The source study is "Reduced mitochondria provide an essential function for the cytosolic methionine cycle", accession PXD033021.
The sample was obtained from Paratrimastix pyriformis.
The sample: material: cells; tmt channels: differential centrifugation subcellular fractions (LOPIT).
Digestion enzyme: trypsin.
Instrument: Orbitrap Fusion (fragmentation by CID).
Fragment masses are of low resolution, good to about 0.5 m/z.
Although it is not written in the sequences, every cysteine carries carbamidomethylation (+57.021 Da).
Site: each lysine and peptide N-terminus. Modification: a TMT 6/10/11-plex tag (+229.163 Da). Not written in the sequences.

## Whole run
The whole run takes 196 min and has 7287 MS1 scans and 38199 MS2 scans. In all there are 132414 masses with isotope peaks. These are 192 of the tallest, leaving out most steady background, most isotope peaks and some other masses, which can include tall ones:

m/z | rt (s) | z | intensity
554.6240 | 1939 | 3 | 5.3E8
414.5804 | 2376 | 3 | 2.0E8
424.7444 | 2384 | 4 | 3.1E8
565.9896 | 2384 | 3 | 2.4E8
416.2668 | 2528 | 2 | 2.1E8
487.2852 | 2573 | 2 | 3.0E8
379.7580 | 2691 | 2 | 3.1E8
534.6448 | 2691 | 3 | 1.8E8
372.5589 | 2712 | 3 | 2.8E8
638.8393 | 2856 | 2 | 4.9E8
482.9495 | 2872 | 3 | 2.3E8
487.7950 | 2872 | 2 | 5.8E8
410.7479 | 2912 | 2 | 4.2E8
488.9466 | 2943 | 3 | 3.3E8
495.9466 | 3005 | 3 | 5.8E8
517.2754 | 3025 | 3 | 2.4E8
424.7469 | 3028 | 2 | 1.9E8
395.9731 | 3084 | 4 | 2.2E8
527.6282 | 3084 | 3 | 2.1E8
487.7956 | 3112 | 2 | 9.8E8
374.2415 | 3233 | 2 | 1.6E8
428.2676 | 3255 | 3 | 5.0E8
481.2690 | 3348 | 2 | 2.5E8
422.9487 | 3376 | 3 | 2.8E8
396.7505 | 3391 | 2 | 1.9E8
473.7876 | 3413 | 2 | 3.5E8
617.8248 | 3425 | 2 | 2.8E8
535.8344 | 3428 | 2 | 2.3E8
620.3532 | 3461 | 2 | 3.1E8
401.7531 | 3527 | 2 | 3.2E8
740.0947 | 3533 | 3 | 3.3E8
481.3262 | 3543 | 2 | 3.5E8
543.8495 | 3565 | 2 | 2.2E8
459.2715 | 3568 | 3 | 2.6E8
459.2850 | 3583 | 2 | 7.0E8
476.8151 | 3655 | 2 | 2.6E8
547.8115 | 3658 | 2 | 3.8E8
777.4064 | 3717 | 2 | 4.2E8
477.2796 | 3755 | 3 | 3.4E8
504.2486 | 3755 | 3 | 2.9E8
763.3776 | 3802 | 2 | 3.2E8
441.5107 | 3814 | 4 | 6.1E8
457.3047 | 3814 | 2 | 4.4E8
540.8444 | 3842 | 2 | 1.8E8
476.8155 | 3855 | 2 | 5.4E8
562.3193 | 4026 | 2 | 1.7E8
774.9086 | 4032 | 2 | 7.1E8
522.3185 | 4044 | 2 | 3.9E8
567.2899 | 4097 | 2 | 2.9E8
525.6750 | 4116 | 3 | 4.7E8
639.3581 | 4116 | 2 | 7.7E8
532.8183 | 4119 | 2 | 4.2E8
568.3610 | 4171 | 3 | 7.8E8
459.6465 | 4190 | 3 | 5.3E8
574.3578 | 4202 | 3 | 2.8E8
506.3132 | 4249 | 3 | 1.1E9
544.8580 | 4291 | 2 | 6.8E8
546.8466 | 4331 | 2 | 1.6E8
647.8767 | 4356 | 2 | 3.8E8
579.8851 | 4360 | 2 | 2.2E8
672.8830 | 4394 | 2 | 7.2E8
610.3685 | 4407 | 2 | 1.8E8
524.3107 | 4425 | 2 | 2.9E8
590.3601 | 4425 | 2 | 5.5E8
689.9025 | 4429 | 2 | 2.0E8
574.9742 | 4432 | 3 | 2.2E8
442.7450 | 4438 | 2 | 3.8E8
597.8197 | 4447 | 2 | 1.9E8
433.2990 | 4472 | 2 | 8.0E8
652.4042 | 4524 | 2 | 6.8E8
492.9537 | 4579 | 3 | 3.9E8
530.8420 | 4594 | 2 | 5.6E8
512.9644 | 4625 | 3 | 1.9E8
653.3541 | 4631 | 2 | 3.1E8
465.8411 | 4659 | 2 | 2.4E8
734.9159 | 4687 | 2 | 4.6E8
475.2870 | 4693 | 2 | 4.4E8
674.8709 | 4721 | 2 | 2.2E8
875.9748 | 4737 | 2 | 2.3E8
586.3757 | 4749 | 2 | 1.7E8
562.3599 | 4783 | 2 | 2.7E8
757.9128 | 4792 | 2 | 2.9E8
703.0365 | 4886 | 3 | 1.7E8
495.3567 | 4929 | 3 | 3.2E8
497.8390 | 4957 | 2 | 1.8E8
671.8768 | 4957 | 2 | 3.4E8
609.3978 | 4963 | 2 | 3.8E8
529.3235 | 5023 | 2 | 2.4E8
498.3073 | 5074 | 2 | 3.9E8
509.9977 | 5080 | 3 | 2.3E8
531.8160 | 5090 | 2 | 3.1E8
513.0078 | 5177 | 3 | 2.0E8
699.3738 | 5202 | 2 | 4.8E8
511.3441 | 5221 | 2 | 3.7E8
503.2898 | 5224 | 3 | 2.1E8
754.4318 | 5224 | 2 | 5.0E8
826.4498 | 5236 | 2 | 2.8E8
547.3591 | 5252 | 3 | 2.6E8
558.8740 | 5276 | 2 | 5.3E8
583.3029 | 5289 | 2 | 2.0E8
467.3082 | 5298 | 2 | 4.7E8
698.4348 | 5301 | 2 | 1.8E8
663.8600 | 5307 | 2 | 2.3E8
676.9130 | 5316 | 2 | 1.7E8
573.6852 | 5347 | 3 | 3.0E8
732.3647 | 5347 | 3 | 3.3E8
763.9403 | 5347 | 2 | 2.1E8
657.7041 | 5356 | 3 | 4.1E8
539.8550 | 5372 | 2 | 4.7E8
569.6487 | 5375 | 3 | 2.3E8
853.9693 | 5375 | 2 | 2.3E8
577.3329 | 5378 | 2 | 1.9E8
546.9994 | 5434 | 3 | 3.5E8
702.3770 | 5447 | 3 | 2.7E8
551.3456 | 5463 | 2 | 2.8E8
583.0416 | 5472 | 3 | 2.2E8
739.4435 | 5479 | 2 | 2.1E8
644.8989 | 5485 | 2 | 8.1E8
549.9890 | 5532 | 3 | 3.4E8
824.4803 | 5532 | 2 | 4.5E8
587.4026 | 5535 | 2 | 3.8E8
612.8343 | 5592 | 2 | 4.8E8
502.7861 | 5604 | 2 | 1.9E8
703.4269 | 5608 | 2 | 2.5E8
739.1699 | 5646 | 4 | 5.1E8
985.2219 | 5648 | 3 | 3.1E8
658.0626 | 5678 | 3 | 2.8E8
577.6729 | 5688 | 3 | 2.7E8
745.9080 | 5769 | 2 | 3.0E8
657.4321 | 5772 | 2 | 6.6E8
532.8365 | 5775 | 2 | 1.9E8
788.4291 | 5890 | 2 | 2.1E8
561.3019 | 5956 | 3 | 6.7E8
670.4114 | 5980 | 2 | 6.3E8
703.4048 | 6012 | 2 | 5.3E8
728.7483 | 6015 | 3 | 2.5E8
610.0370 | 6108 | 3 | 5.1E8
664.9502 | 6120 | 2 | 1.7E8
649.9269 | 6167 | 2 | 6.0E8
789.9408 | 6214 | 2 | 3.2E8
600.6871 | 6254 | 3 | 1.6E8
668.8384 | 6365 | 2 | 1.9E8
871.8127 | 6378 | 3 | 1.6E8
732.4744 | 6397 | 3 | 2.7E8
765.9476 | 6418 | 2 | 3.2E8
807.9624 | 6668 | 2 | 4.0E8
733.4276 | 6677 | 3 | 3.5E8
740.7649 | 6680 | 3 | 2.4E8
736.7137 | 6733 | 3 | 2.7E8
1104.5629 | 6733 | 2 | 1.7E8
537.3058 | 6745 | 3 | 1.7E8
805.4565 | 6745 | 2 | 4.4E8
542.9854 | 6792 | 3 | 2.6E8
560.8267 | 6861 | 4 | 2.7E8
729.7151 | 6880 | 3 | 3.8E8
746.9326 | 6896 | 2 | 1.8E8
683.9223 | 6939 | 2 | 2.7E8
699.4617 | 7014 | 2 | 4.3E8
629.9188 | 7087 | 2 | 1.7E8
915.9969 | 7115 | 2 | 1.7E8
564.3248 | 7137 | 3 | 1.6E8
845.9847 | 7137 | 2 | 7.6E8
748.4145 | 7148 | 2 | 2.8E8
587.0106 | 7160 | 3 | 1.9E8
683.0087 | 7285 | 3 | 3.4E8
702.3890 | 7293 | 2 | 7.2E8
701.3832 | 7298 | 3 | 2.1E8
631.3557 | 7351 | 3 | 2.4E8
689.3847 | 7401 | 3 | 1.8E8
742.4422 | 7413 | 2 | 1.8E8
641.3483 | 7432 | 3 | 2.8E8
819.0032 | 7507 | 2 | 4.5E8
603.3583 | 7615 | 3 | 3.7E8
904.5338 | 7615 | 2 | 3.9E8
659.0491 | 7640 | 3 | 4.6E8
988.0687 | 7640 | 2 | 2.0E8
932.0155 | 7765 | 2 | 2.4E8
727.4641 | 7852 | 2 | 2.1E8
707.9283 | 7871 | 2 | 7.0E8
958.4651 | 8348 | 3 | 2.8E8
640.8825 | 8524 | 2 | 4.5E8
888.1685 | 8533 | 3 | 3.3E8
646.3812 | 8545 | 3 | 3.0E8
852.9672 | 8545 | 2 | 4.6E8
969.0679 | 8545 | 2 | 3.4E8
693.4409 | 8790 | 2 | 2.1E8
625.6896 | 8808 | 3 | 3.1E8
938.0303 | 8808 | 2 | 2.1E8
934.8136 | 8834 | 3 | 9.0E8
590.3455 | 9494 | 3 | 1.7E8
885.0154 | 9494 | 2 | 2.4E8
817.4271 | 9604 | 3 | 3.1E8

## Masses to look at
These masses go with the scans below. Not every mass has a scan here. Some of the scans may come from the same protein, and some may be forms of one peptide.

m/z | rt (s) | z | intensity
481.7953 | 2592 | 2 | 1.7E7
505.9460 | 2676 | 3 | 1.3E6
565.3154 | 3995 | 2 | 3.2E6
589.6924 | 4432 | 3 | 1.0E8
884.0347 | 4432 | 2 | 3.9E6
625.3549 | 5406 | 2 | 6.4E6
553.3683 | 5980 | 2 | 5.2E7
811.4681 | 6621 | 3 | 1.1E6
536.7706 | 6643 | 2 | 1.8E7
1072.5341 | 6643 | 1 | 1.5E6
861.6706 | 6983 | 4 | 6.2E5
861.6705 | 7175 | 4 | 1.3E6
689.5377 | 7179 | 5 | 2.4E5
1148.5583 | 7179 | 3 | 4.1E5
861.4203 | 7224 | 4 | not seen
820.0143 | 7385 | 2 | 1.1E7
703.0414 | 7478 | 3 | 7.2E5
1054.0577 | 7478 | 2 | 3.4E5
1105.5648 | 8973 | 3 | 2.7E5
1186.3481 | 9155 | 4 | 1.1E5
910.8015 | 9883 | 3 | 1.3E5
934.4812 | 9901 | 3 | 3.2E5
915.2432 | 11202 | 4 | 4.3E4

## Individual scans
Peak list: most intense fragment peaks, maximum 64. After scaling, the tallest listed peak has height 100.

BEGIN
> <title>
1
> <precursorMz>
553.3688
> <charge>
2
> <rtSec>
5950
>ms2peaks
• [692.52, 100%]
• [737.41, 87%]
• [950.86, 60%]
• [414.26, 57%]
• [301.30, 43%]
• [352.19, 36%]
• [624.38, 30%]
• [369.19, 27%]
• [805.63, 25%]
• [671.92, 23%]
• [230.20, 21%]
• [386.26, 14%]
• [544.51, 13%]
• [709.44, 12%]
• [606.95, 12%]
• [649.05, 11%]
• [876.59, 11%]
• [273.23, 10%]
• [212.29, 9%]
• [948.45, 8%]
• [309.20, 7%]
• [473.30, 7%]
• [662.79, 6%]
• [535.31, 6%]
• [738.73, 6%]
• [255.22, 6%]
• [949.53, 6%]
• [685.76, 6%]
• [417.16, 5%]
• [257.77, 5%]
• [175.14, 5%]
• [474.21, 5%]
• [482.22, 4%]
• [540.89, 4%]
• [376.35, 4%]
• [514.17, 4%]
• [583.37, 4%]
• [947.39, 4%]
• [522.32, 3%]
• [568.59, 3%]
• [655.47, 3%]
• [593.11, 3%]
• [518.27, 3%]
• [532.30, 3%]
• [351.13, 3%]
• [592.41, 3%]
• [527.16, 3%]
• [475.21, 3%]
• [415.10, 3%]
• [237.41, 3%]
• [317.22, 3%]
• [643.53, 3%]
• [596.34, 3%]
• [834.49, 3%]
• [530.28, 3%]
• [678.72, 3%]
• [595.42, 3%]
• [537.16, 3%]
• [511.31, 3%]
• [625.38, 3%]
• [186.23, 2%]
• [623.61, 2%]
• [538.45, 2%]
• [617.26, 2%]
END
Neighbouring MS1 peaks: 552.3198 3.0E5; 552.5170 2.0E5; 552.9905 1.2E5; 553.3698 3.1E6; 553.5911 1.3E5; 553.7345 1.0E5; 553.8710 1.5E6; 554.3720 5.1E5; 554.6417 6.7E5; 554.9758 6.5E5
Fragment matches: {"692.52": "y6", "737.41": "b5", "414.26": "b2", "301.30": "b1", "352.19": "y3-NH3", "624.38": "b4", "369.19": "y3", "805.63": "y7", "386.26": "a2", "544.51": "precursor-H2O++", "709.44": "a5", "273.23": "a1", "175.14": "y1", "482.22": "y4", "351.13": "y3-H2O", "415.10": "b2 iso1", "834.49": "b6", "595.42": "y5", "511.31": "b3", "625.38": "b4 iso1"}
Ranked matches:
1. ALPLLPPR 99%
Source protein: Citrate lyase alpha chain (PAPYR_9652, A0ABQ8U7X2)

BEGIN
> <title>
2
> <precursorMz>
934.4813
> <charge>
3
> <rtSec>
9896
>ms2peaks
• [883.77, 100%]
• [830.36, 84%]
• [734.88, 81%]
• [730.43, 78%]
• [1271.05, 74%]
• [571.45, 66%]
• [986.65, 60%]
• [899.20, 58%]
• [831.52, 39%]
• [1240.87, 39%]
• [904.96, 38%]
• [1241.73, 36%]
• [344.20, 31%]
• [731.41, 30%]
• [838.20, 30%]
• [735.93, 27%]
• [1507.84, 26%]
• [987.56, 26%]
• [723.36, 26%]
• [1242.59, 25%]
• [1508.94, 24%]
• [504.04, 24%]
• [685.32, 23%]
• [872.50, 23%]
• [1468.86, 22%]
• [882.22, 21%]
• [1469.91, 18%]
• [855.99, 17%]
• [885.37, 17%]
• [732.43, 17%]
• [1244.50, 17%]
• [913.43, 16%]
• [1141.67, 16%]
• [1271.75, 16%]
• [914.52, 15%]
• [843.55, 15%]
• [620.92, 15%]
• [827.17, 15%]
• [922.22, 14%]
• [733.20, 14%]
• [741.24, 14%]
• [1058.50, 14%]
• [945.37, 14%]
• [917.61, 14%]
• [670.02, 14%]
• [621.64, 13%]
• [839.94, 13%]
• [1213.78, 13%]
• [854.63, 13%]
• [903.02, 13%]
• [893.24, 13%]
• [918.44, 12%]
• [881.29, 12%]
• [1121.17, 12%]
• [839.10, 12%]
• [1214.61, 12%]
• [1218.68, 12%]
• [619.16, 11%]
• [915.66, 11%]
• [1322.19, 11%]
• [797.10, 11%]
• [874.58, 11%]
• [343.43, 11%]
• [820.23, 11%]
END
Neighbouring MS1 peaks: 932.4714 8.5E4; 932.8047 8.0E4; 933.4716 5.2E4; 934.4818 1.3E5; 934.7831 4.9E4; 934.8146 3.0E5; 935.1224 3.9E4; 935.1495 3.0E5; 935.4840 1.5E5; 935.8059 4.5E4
Fragment matches: {"830.36": "y8", "734.88": "b12++", "730.43": "b5", "1271.05": "b21++", "571.45": "b9++", "986.65": "b16++", "831.52": "y8 iso1", "1240.87": "b10", "1241.73": "b10 iso1", "731.41": "b5 iso1", "872.50": "b14++", "1468.86": "b12", "1469.91": "b12 iso1", "1141.67": "b9", "1058.50": "y10", "945.37": "y9", "1218.68": "y11", "619.16": "y6", "343.43": "b1"}
Ranked matches:
1. ITTGQPSNLVEVDCLDPNPFITAA 99%
Source protein: Citrate lyase alpha chain (PAPYR_9652, A0ABQ8U7X2)

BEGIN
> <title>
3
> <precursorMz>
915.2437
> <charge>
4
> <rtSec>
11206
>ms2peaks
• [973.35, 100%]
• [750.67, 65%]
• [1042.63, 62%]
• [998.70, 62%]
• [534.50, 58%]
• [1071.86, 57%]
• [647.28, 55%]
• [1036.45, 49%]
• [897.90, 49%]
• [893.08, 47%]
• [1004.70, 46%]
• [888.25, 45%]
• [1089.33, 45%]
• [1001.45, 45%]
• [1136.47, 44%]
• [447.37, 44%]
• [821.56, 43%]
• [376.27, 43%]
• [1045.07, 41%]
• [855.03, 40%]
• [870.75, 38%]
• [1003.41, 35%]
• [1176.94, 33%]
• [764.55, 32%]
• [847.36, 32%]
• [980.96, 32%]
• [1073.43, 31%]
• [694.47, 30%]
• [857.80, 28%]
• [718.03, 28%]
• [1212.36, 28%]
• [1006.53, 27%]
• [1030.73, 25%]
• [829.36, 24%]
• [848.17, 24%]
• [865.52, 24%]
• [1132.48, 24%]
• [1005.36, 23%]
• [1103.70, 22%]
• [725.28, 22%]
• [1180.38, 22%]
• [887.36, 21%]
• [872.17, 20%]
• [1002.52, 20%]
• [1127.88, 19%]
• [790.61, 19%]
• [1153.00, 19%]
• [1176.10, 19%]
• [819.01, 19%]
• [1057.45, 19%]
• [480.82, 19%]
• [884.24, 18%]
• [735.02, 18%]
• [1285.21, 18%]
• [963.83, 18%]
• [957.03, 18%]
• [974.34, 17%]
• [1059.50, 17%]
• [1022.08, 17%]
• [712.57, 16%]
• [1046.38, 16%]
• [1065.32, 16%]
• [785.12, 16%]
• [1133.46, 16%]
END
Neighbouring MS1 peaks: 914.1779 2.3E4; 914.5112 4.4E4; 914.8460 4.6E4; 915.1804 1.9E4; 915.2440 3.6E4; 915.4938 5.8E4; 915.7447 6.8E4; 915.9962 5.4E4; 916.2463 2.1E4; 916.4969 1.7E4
Fragment matches: {"973.35": "b16++", "534.50": "y3", "647.28": "y4", "893.08": "y17++", "1001.45": "b17++", "1136.47": "y21++", "447.37": "y2", "376.27": "y1", "1045.07": "b18++", "1073.43": "b19++", "857.80": "y16++", "1030.73": "y19++", "1153.00": "b21++", "957.03": "y18++"}
Ranked matches:
1. LMDALGLLTNDLVFQAGSGGTSLTSM[Oxidation]TALSAK 90%
Source protein: Citrate lyase alpha chain (PAPYR_9652, A0ABQ8U7X2)

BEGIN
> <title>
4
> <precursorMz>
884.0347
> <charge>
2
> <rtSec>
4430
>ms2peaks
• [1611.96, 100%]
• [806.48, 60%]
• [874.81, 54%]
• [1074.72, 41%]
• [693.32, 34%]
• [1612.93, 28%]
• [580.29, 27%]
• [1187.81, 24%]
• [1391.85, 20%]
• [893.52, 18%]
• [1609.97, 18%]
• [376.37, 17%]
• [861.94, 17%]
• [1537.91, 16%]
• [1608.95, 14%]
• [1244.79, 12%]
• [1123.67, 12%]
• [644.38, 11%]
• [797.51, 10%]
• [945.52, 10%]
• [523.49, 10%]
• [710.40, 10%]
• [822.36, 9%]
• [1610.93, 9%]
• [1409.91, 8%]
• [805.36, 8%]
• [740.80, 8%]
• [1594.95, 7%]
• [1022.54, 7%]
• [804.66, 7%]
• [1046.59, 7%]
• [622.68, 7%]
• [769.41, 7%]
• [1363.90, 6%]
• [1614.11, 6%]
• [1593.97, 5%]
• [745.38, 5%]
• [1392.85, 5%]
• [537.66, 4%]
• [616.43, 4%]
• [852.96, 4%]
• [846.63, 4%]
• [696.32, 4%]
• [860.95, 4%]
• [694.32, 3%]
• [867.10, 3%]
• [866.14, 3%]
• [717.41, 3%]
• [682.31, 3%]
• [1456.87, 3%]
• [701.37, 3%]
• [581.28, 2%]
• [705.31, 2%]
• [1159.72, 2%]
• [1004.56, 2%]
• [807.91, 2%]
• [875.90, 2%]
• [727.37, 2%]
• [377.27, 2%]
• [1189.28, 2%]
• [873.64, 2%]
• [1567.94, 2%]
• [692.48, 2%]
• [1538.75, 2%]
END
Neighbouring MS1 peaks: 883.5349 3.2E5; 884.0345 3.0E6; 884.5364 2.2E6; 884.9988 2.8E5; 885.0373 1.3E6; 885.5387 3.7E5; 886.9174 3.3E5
Fragment matches: {"1074.72": "b6", "693.32": "y4", "580.29": "y3", "1187.81": "b7", "1391.85": "b9", "893.52": "y6", "376.37": "y1", "1244.79": "b8", "1123.67": "y8", "644.38": "b2", "945.52": "b5", "523.49": "y2", "822.36": "y5", "1022.54": "y7", "804.66": "y5-H2O", "1046.59": "a6", "1363.90": "a9", "745.38": "b3", "1392.85": "b9 iso1", "616.43": "a2", "846.63": "a4", "694.32": "y4 iso1", "717.41": "a3", "581.28": "y3 iso1", "1159.72": "a7", "1004.56": "y7-H2O", "377.27": "y1 iso1"}
Ranked matches:
1. GKTEAELGFK 99%
Source protein: Citrate lyase alpha chain (PAPYR_9652, A0ABQ8U7X2)

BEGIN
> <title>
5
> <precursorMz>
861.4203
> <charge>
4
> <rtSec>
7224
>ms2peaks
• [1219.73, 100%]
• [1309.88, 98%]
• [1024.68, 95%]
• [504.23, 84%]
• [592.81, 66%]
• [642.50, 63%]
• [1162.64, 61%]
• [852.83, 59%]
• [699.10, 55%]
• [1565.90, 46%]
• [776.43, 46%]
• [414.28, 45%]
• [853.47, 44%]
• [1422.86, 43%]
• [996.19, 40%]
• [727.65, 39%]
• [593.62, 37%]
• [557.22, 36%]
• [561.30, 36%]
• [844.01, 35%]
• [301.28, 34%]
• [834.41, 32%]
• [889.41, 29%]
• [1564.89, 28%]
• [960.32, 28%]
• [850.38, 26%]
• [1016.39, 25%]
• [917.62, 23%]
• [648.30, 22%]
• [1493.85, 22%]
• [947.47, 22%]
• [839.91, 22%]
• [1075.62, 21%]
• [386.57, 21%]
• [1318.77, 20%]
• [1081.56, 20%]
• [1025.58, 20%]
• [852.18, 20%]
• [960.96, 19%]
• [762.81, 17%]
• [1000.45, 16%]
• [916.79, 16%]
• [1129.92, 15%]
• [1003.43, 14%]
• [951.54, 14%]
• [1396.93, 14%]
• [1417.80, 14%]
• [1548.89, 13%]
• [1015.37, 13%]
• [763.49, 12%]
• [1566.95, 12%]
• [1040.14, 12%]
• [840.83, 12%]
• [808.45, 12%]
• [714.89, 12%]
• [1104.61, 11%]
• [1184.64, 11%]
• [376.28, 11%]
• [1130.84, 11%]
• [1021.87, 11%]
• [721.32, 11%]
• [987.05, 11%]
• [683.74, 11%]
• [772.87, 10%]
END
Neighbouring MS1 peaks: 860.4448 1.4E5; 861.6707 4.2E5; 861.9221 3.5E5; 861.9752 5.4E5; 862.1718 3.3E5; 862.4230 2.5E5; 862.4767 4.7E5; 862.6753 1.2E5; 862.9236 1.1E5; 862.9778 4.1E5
Fragment matches: {"699.10": "b11++", "853.47": "y22+++", "960.32": "y15++", "852.18": "y13++", "1000.45": "b7", "916.79": "y14++", "1129.92": "y19++ or b19++", "1396.93": "b11", "1184.64": "b9", "376.28": "y1"}
Ranked matches:
1. EGDIQIDIAVIGASECDNQGNCNGLHGK 90%
Source protein: Citrate lyase alpha chain (PAPYR_9652, A0ABQ8U7X2)

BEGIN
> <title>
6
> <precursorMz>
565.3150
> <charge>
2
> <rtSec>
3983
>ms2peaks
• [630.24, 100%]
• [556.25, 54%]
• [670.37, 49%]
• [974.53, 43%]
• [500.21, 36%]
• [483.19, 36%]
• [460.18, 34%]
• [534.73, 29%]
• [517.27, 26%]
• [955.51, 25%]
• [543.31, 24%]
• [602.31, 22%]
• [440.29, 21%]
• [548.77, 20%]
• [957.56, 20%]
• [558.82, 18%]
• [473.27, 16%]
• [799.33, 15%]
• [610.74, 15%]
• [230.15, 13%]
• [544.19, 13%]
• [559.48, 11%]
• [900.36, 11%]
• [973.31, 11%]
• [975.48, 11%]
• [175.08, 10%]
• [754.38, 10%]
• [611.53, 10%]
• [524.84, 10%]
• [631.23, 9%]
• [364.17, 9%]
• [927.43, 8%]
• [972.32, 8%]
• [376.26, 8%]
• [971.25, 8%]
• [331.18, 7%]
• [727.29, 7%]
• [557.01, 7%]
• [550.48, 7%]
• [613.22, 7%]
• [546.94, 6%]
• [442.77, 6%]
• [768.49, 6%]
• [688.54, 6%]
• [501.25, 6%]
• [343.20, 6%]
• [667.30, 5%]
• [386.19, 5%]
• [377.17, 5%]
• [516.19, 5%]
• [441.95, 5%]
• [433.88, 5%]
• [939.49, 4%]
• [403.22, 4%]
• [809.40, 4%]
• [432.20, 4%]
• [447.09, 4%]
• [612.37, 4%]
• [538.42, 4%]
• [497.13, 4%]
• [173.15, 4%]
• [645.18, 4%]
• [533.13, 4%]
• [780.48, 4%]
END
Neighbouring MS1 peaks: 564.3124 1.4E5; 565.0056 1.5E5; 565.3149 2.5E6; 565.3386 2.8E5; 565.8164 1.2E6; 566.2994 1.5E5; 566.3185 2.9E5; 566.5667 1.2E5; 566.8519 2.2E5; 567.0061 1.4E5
Fragment matches: {"630.24": "b4", "556.25": "precursor-H2O++", "670.37": "y6", "500.21": "y4", "483.19": "y4-NH3", "460.18": "b2", "517.27": "b3", "955.51": "b7", "602.31": "a4", "799.33": "y7", "175.08": "y1", "631.23": "b4 iso1", "927.43": "a7", "331.18": "b1", "727.29": "b5", "613.22": "y5", "501.25": "y4 iso1", "386.19": "y3-NH3", "403.22": "y3", "432.20": "a2"}
Ranked matches:
1. TEGLPPMR 99%
Source protein: Citrate lyase alpha chain (PAPYR_9652, A0ABQ8U7X2)

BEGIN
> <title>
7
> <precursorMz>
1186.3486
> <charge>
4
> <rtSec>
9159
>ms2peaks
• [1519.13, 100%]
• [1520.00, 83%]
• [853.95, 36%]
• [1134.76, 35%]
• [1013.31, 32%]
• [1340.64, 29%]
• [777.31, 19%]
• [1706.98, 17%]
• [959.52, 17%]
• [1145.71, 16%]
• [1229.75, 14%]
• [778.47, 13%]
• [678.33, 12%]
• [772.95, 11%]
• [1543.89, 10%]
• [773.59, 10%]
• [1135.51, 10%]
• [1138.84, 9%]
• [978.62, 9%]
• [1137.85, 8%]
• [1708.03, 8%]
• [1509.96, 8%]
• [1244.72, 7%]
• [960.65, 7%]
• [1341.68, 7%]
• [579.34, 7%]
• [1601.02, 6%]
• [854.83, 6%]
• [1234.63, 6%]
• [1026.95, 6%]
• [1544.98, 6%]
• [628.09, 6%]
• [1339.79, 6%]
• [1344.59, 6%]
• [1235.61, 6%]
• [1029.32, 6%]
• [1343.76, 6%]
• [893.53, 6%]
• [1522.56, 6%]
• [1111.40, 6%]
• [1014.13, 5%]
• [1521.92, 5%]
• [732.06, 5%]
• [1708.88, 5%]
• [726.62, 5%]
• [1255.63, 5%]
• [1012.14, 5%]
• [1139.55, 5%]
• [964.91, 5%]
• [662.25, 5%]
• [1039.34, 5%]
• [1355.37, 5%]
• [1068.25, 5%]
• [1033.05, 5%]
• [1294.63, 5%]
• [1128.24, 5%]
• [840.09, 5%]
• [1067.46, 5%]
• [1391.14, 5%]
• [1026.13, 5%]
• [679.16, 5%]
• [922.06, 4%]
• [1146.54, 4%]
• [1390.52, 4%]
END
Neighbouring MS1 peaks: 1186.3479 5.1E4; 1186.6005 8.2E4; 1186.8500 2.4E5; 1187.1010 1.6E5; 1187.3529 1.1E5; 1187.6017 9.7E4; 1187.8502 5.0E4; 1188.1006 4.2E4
Fragment matches: {"1519.13": "y25++", "853.95": "b12++", "1134.76": "y18++", "1013.31": "y25+++", "777.31": "b5", "1706.98": "b12", "959.52": "y7", "1145.71": "y8", "678.33": "b4", "1543.89": "b11", "1708.03": "b12 iso1", "1244.72": "y9", "960.65": "y7 iso1", "579.34": "b3", "1234.63": "y20++", "1544.98": "b11 iso1", "1339.79": "y22++", "1344.59": "y10 iso1", "1343.76": "y10", "1033.05": "b15++", "679.16": "b4 iso1", "1146.54": "y8 iso1", "1390.52": "y23++"}
Ranked matches:
1. HVIVVTDNM[Oxidation]CEYPCTPISIPETFVDHVVVWPSLGDNK 90%
Source protein: Citrate lyase alpha chain (PAPYR_9652, A0ABQ8U7X2)

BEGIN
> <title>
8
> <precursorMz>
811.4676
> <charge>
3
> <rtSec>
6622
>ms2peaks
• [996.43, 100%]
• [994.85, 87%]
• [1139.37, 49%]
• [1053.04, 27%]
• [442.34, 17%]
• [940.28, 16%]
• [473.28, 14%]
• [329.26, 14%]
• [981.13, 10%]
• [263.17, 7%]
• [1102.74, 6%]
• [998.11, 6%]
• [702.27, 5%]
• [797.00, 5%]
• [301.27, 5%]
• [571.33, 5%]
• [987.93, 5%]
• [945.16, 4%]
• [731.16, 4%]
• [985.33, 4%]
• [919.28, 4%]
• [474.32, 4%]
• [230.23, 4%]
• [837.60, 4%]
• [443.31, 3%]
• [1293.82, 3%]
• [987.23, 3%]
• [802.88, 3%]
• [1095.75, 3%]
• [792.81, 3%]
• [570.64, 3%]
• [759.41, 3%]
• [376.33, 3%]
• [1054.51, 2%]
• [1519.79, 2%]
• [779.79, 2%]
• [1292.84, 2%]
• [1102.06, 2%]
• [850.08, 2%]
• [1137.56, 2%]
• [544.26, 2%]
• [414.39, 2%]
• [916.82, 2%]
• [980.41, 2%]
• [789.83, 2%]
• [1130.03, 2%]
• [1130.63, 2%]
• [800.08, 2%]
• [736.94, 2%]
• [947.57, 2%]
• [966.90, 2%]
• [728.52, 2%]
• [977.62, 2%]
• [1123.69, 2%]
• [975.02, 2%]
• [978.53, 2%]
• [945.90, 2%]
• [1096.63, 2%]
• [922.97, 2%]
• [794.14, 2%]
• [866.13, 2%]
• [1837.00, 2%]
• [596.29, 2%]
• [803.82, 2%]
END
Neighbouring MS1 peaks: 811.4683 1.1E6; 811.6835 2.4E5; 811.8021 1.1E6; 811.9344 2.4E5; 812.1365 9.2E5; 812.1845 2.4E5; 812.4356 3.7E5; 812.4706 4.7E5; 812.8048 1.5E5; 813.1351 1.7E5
Fragment matches: {"996.43": "y18++", "1053.04": "y19++", "442.34": "b2", "473.28": "y2", "329.26": "b1", "301.27": "a1", "945.16": "b17++", "919.28": "y16++", "474.32": "y2 iso1", "837.60": "y15++", "443.31": "b2 iso1", "987.23": "y18-H2O++", "792.81": "b14++", "759.41": "b5", "376.33": "y1", "1519.79": "y13", "1292.84": "y11", "544.26": "y3", "414.39": "a2", "1837.00": "y16"}
Ranked matches:
1. VIPGYGPARPFAGAFGTAPK 99%
Source protein: Citrate lyase alpha chain (PAPYR_9652, A0ABQ8U7X2)

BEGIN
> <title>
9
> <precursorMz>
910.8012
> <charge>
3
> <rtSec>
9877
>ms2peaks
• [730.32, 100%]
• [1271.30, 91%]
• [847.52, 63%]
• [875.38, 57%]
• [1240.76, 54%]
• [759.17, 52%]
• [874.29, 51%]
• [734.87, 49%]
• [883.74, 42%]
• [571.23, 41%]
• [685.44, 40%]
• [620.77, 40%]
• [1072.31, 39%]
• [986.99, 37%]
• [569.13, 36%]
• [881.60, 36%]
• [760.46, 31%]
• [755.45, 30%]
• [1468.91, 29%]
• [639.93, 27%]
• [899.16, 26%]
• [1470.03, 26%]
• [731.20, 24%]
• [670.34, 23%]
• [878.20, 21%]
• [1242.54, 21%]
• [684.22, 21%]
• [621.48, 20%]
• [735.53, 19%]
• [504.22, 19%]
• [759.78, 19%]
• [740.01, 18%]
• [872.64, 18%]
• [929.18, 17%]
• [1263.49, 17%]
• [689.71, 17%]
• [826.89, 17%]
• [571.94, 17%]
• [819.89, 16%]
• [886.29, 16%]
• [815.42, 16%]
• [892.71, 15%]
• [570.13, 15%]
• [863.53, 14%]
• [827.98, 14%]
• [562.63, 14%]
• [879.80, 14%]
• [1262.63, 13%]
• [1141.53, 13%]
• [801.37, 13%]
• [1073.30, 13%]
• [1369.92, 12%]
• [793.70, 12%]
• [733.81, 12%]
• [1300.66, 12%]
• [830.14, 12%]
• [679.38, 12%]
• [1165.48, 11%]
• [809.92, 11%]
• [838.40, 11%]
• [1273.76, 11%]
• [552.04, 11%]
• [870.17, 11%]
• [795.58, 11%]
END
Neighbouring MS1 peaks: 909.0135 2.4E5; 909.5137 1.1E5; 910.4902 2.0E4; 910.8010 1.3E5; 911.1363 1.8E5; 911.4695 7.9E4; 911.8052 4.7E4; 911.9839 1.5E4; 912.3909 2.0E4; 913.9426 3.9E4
Relative to scan 2, this peptide measures about 71.04 Da lighter. The peaks in common include that scan's b5, b9, b10, b12, b12++, b14++ and b16++. Moved by the same mass: that scan's y8 to 759.17 (y7 here), y9 to 874.29 (y8 here).
Fragment matches: {"730.32": "b5", "1240.76": "b10", "759.17": "y7", "874.29": "y8", "734.87": "b12++", "685.44": "b11++", "986.99": "b16++", "1468.91": "b12", "1470.03": "b12 iso1", "731.20": "b5 iso1", "872.64": "b14++", "929.18": "b15++", "863.53": "b14-H2O++", "1262.63": "y11", "1141.53": "b9"}
Ranked matches:
1. ITTGQPSNLVEVDCLDPNPFITA 90%
Source protein: Citrate lyase alpha chain (PAPYR_9652, A0ABQ8U7X2)

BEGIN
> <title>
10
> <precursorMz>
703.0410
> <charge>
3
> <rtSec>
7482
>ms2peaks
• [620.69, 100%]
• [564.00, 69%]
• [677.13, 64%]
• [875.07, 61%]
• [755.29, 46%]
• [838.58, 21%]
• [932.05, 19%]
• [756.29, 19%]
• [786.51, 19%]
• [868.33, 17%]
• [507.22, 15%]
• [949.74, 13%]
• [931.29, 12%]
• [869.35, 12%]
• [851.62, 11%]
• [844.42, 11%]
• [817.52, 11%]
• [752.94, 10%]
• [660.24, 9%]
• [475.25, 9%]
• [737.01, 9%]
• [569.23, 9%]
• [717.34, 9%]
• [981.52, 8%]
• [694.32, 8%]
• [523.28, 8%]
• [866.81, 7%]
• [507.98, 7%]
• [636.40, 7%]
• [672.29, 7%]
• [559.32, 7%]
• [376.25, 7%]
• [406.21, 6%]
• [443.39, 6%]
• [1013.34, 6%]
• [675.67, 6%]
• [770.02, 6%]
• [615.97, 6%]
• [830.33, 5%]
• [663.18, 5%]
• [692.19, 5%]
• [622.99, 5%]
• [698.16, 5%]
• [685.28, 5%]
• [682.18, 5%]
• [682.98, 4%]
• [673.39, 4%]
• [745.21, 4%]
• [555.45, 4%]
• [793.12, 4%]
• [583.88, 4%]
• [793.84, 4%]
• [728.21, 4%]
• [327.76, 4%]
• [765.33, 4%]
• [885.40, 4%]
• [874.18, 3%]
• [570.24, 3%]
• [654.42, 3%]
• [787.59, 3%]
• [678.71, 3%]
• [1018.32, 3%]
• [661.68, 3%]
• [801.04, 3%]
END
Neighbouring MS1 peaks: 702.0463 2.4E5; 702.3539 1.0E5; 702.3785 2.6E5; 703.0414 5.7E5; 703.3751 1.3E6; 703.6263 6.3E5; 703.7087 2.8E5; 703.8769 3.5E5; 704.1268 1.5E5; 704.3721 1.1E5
Fragment matches: {"620.69": "b9++", "564.00": "b8++", "677.13": "b10++", "755.29": "y6", "756.29": "y6 iso1", "868.33": "y7", "507.22": "b7++", "931.29": "b14++", "869.35": "y7 iso1", "851.62": "b13++", "660.24": "b4", "569.23": "y4", "981.52": "y8", "406.21": "y3", "885.40": "b6", "570.24": "y4 iso1"}
Ranked matches:
1. LTTDPQQLLIGEYCAR 90%
Source protein: Citrate lyase alpha chain (PAPYR_9652, A0ABQ8U7X2)

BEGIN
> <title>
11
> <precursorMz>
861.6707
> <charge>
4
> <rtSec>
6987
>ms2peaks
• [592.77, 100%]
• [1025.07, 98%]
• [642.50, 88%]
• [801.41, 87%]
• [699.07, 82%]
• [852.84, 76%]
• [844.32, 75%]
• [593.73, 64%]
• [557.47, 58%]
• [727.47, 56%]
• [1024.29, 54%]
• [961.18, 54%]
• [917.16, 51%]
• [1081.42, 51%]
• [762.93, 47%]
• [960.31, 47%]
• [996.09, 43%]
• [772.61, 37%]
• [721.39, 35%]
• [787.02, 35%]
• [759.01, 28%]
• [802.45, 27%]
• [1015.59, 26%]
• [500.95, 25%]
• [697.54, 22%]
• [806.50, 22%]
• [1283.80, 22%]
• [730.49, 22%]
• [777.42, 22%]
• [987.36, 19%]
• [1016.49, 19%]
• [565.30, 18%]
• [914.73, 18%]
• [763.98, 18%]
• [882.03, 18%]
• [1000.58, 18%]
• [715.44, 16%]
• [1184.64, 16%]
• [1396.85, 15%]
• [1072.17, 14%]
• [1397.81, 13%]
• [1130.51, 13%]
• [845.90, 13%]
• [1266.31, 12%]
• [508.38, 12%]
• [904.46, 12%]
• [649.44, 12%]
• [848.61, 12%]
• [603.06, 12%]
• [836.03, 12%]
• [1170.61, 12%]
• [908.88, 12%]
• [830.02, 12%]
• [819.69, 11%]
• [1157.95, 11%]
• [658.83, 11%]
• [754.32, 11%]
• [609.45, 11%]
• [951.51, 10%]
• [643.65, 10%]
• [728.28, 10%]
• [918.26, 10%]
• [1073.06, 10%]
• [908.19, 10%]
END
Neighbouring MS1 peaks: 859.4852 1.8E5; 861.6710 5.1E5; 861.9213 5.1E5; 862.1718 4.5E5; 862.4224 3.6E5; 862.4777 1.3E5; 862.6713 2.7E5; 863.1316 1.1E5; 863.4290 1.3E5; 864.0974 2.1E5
Against scan 5, the neutral mass is about 1.00 Da heavier. Recurring here: that scan's b7, b9, b11, y14++ and y15++.
Fragment matches: {"1024.29": "y17++", "917.16": "y14++", "1081.42": "y18++", "960.31": "y15++", "996.09": "y16++", "772.61": "y12++ or b5", "721.39": "y18+++", "1015.59": "y7", "806.50": "b14++", "1283.80": "b10", "1016.49": "y7 iso1", "565.30": "y8++", "1000.58": "b7", "1184.64": "b9", "1396.85": "b11", "1397.81": "b11 iso1", "1130.51": "y19++", "508.38": "y7++", "754.32": "b5-H2O or y19+++"}
Ranked matches:
1. EGDIQIDIAVIGASECDNQGNCN[Deamidated]GLHGK 75%
Source protein: Citrate lyase alpha chain (PAPYR_9652, A0ABQ8U7X2), if the peptide is right

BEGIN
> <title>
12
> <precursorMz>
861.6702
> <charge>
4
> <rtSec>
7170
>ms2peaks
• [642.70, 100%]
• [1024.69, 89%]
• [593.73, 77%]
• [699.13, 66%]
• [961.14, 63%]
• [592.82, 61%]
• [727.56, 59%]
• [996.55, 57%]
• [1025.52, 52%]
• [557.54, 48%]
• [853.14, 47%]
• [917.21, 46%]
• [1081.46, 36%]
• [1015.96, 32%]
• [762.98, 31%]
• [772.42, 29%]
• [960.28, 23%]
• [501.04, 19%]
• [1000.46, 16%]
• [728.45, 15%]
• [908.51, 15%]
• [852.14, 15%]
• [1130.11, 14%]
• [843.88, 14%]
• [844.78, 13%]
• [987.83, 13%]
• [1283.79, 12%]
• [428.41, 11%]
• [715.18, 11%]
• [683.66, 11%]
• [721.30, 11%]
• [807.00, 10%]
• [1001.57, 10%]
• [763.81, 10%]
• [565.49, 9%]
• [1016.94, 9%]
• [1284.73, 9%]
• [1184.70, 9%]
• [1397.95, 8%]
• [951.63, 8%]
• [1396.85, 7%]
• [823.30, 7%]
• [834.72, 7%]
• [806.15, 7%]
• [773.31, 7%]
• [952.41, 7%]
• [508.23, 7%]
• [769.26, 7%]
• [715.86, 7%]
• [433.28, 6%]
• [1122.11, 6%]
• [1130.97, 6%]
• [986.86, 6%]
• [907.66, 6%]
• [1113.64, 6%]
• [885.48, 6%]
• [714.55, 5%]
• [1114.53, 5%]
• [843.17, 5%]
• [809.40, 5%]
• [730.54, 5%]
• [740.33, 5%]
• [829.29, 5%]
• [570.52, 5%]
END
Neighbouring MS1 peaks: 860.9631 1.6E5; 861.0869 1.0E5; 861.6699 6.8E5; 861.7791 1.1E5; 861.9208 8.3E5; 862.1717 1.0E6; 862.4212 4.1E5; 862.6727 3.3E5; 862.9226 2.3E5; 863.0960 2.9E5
Relative to scan 5, this peptide measures about 1.00 Da heavier. Recurring here: scan 5's b7, b9, b11, b11++, y14++ and y15++.
Fragment matches: {"1024.69": "y17++", "593.73": "y9++", "699.13": "b11++", "727.56": "b12++", "557.54": "b8++", "917.21": "y14++", "1081.46": "y18++", "772.42": "b5", "960.28": "y15++", "501.04": "b7++", "1000.46": "b7", "1283.79": "b10", "428.41": "y6++", "715.18": "y11++ or y18-H2O+++", "683.66": "y4 or y17+++", "721.30": "y18+++", "1001.57": "b7 iso1", "565.49": "y8++", "1284.73": "b10 iso1", "1184.70": "b9", "1397.95": "b11 iso1", "1396.85": "b11", "773.31": "b5 iso1", "508.23": "y7++", "433.28": "y2", "1113.64": "b8", "885.48": "b6", "740.33": "y5", "570.52": "y3"}
Ranked matches:
1. EGDIQIDIAVIGASECDNQGNCN[Deamidated]GLHGK 90%
Source protein: Citrate lyase alpha chain (PAPYR_9652, A0ABQ8U7X2)

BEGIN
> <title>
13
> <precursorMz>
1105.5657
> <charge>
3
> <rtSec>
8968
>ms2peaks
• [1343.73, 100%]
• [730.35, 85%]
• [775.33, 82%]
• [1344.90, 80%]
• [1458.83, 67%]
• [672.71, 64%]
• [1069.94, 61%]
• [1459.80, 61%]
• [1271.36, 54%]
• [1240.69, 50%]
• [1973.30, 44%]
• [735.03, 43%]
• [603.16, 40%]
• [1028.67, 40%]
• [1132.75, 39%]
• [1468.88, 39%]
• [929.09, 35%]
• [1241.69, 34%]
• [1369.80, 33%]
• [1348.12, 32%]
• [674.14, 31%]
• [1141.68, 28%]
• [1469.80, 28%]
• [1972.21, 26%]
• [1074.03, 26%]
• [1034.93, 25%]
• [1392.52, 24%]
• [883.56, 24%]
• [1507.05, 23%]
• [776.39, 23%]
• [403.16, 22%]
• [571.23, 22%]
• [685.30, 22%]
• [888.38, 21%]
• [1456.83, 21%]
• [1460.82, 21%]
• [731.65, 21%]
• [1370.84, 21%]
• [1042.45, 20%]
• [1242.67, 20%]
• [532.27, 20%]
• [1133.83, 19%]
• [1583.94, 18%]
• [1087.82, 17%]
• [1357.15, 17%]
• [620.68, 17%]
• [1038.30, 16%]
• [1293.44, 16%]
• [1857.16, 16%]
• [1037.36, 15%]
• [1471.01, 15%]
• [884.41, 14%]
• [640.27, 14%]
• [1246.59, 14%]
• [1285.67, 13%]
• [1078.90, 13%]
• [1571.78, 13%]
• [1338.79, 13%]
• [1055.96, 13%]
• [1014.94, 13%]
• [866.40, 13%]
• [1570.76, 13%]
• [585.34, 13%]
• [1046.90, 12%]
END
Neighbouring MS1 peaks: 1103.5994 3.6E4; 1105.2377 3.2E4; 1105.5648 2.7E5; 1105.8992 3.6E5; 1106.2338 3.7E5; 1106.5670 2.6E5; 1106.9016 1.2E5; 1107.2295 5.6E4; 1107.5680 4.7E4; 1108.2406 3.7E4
Against scan 2, this peptide measures about 513.25 Da heavier. The peaks in common include that scan's b5, b9, b10, b12 and b12++. Moved by the same mass: that scan's y6 to 1132.75 (y10 here), y8 to 1343.73 (y12 here), y9 to 1458.83 (y13 here).
Fragment matches: {"1343.73": "y12", "730.35": "b5", "775.33": "y7", "1344.90": "y12 iso1", "1458.83": "y13", "672.71": "y12++", "1459.80": "y13 iso1", "1240.69": "b10", "735.03": "b12++", "603.16": "y5", "1028.67": "b8", "1132.75": "y10", "1468.88": "b12", "929.09": "b15++", "1241.69": "b10 iso1", "1369.80": "b11", "674.14": "y6", "1141.68": "b9", "1469.80": "b12 iso1", "1972.21": "b16", "1034.93": "b17++", "1392.52": "b24++", "776.39": "y7 iso1", "403.16": "y3", "888.38": "y8", "1456.83": "b25++", "1370.84": "b11 iso1", "532.27": "y4", "1133.83": "y10 iso1", "1583.94": "b13", "1087.82": "y19++", "1357.15": "y24++ or b23++", "1038.30": "y18++", "1293.44": "y23++", "1857.16": "b15", "1246.59": "y11", "866.40": "y15++", "1570.76": "b27++"}
Ranked matches:
1. ITTGQPSNLVEVDCLDPNPFITAAEVER 99%
Source protein: Citrate lyase alpha chain (PAPYR_9652, A0ABQ8U7X2)

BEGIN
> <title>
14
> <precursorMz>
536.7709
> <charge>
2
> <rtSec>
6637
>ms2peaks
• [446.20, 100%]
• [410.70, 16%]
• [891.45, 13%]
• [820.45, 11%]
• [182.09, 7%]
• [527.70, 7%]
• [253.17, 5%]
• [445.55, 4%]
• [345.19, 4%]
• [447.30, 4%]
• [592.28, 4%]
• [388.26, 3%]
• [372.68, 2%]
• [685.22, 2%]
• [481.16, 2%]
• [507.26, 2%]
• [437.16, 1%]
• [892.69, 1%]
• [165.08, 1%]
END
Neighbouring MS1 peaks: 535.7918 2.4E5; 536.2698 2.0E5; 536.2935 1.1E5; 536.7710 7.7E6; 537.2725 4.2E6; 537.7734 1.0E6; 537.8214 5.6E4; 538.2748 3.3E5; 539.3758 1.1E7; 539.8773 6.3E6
Fragment matches: {"891.45": "b7", "820.45": "b6", "182.09": "y1", "527.70": "precursor-H2O++", "253.17": "y2", "592.28": "b4", "388.26": "b2", "685.22": "y6", "507.26": "a3"}
Ranked matches:
1. SAFGPMAY 99%
Source protein: Citrate lyase alpha chain (PAPYR_9652, A0ABQ8U7X2)

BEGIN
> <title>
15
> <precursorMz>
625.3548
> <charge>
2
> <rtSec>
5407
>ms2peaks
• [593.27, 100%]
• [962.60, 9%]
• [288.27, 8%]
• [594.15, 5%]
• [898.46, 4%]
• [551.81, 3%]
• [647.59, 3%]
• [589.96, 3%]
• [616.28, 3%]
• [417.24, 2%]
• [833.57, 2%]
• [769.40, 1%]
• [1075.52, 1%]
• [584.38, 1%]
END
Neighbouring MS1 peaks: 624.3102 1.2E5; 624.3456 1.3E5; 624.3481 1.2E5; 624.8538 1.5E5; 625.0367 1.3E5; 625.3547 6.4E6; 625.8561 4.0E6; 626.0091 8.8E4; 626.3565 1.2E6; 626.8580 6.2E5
Fragment matches: {"962.60": "b6", "288.27": "y2", "616.28": "precursor-H2O++", "417.24": "y3", "833.57": "b5", "1075.52": "b7"}
Ranked matches:
1. LM[Oxidation]TIEELR 90%
Source protein: Citrate lyase alpha chain (PAPYR_9652, A0ABQ8U7X2)

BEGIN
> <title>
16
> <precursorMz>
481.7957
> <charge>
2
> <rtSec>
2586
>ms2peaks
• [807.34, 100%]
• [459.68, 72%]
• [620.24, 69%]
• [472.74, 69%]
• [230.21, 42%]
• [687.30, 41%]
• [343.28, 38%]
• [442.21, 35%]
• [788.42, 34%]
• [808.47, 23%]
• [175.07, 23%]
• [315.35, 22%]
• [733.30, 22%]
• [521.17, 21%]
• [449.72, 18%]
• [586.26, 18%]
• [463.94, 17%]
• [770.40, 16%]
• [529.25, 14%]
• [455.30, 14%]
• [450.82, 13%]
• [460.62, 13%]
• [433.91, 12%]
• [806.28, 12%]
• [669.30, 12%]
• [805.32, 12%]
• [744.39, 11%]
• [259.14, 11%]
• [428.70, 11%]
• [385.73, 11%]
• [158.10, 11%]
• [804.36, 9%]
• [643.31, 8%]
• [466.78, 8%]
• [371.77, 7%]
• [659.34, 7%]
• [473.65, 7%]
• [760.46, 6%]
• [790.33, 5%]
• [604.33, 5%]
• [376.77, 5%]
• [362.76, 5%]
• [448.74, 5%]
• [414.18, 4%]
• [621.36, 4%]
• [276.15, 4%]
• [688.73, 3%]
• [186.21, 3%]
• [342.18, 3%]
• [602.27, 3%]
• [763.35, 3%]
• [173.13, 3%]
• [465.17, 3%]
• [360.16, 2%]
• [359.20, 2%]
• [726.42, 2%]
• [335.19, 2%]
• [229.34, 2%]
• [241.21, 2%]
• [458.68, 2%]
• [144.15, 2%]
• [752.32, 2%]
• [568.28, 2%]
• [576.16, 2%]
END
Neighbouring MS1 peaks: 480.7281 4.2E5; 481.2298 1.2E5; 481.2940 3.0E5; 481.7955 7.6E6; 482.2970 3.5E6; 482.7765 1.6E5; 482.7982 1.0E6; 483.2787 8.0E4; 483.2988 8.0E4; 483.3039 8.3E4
Fragment matches: {"620.24": "y6", "472.74": "precursor-H2O++", "687.30": "b5", "343.28": "b1", "442.21": "b2", "788.42": "b6", "175.07": "y1", "521.17": "y5", "586.26": "b4", "770.40": "b6-H2O", "529.25": "b3", "669.30": "b5-H2O", "259.14": "y2-NH3", "158.10": "y1-NH3", "659.34": "a5", "414.18": "a2", "621.36": "y6 iso1", "276.15": "y2", "602.27": "y6-H2O", "360.16": "y3-NH3", "359.20": "y3-H2O", "568.28": "b4-H2O"}
Ranked matches:
1. IVSGTTR 99%
Source protein: Citrate lyase alpha chain (PAPYR_9652, A0ABQ8U7X2)

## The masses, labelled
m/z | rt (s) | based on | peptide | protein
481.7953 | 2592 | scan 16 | IVSGTTR | Citrate lyase alpha chain (A0ABQ8U7X2)
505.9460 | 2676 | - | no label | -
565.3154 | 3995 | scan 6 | TEGLPPMR | Citrate lyase alpha chain (A0ABQ8U7X2)
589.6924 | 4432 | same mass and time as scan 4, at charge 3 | GKTEAELGFK | Citrate lyase alpha chain (A0ABQ8U7X2)
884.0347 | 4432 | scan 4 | GKTEAELGFK | Citrate lyase alpha chain (A0ABQ8U7X2)
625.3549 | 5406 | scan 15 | LM[Oxidation]TIEELR | Citrate lyase alpha chain (A0ABQ8U7X2)
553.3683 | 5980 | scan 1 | ALPLLPPR | Citrate lyase alpha chain (A0ABQ8U7X2)
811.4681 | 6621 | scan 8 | VIPGYGPARPFAGAFGTAPK | Citrate lyase alpha chain (A0ABQ8U7X2)
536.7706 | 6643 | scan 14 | SAFGPMAY | Citrate lyase alpha chain (A0ABQ8U7X2)
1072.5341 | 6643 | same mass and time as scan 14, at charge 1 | SAFGPMAY | Citrate lyase alpha chain (A0ABQ8U7X2)
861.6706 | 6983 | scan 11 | EGDIQIDIAVIGASECDNQGNCN[Deamidated]GLHGK (uncertain) | Citrate lyase alpha chain (A0ABQ8U7X2), if the peptide is right
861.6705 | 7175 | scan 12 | EGDIQIDIAVIGASECDNQGNCN[Deamidated]GLHGK | Citrate lyase alpha chain (A0ABQ8U7X2)
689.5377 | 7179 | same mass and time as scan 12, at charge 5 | EGDIQIDIAVIGASECDNQGNCN[Deamidated]GLHGK | Citrate lyase alpha chain (A0ABQ8U7X2)
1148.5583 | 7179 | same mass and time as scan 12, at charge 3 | EGDIQIDIAVIGASECDNQGNCN[Deamidated]GLHGK | Citrate lyase alpha chain (A0ABQ8U7X2)
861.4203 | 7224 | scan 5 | EGDIQIDIAVIGASECDNQGNCNGLHGK | Citrate lyase alpha chain (A0ABQ8U7X2)
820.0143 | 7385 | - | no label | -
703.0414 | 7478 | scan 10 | LTTDPQQLLIGEYCAR | Citrate lyase alpha chain (A0ABQ8U7X2)
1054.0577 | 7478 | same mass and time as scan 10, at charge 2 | LTTDPQQLLIGEYCAR | Citrate lyase alpha chain (A0ABQ8U7X2)
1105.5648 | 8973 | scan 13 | ITTGQPSNLVEVDCLDPNPFITAAEVER | Citrate lyase alpha chain (A0ABQ8U7X2)
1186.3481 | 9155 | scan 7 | HVIVVTDNM[Oxidation]CEYPCTPISIPETFVDHVVVWPSLGDNK | Citrate lyase alpha chain (A0ABQ8U7X2)
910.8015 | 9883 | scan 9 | ITTGQPSNLVEVDCLDPNPFITA | Citrate lyase alpha chain (A0ABQ8U7X2)
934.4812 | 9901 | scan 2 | ITTGQPSNLVEVDCLDPNPFITAA | Citrate lyase alpha chain (A0ABQ8U7X2)
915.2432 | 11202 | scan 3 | LMDALGLLTNDLVFQAGSGGTSLTSM[Oxidation]TALSAK | Citrate lyase alpha chain (A0ABQ8U7X2)

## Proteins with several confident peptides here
- Scans 1, 2, 3, 4, 5, 6, 7, 8, 9, 10, 12, 13, 14, 15 and 16: 14 peptides of Citrate lyase alpha chain (PAPYR_9652, A0ABQ8U7X2). These scans cover residues 27-62, 176-211, 221-257, 259-313, 481-498 and 606-633 of its 1005 residues. Scan 11 may belong here too.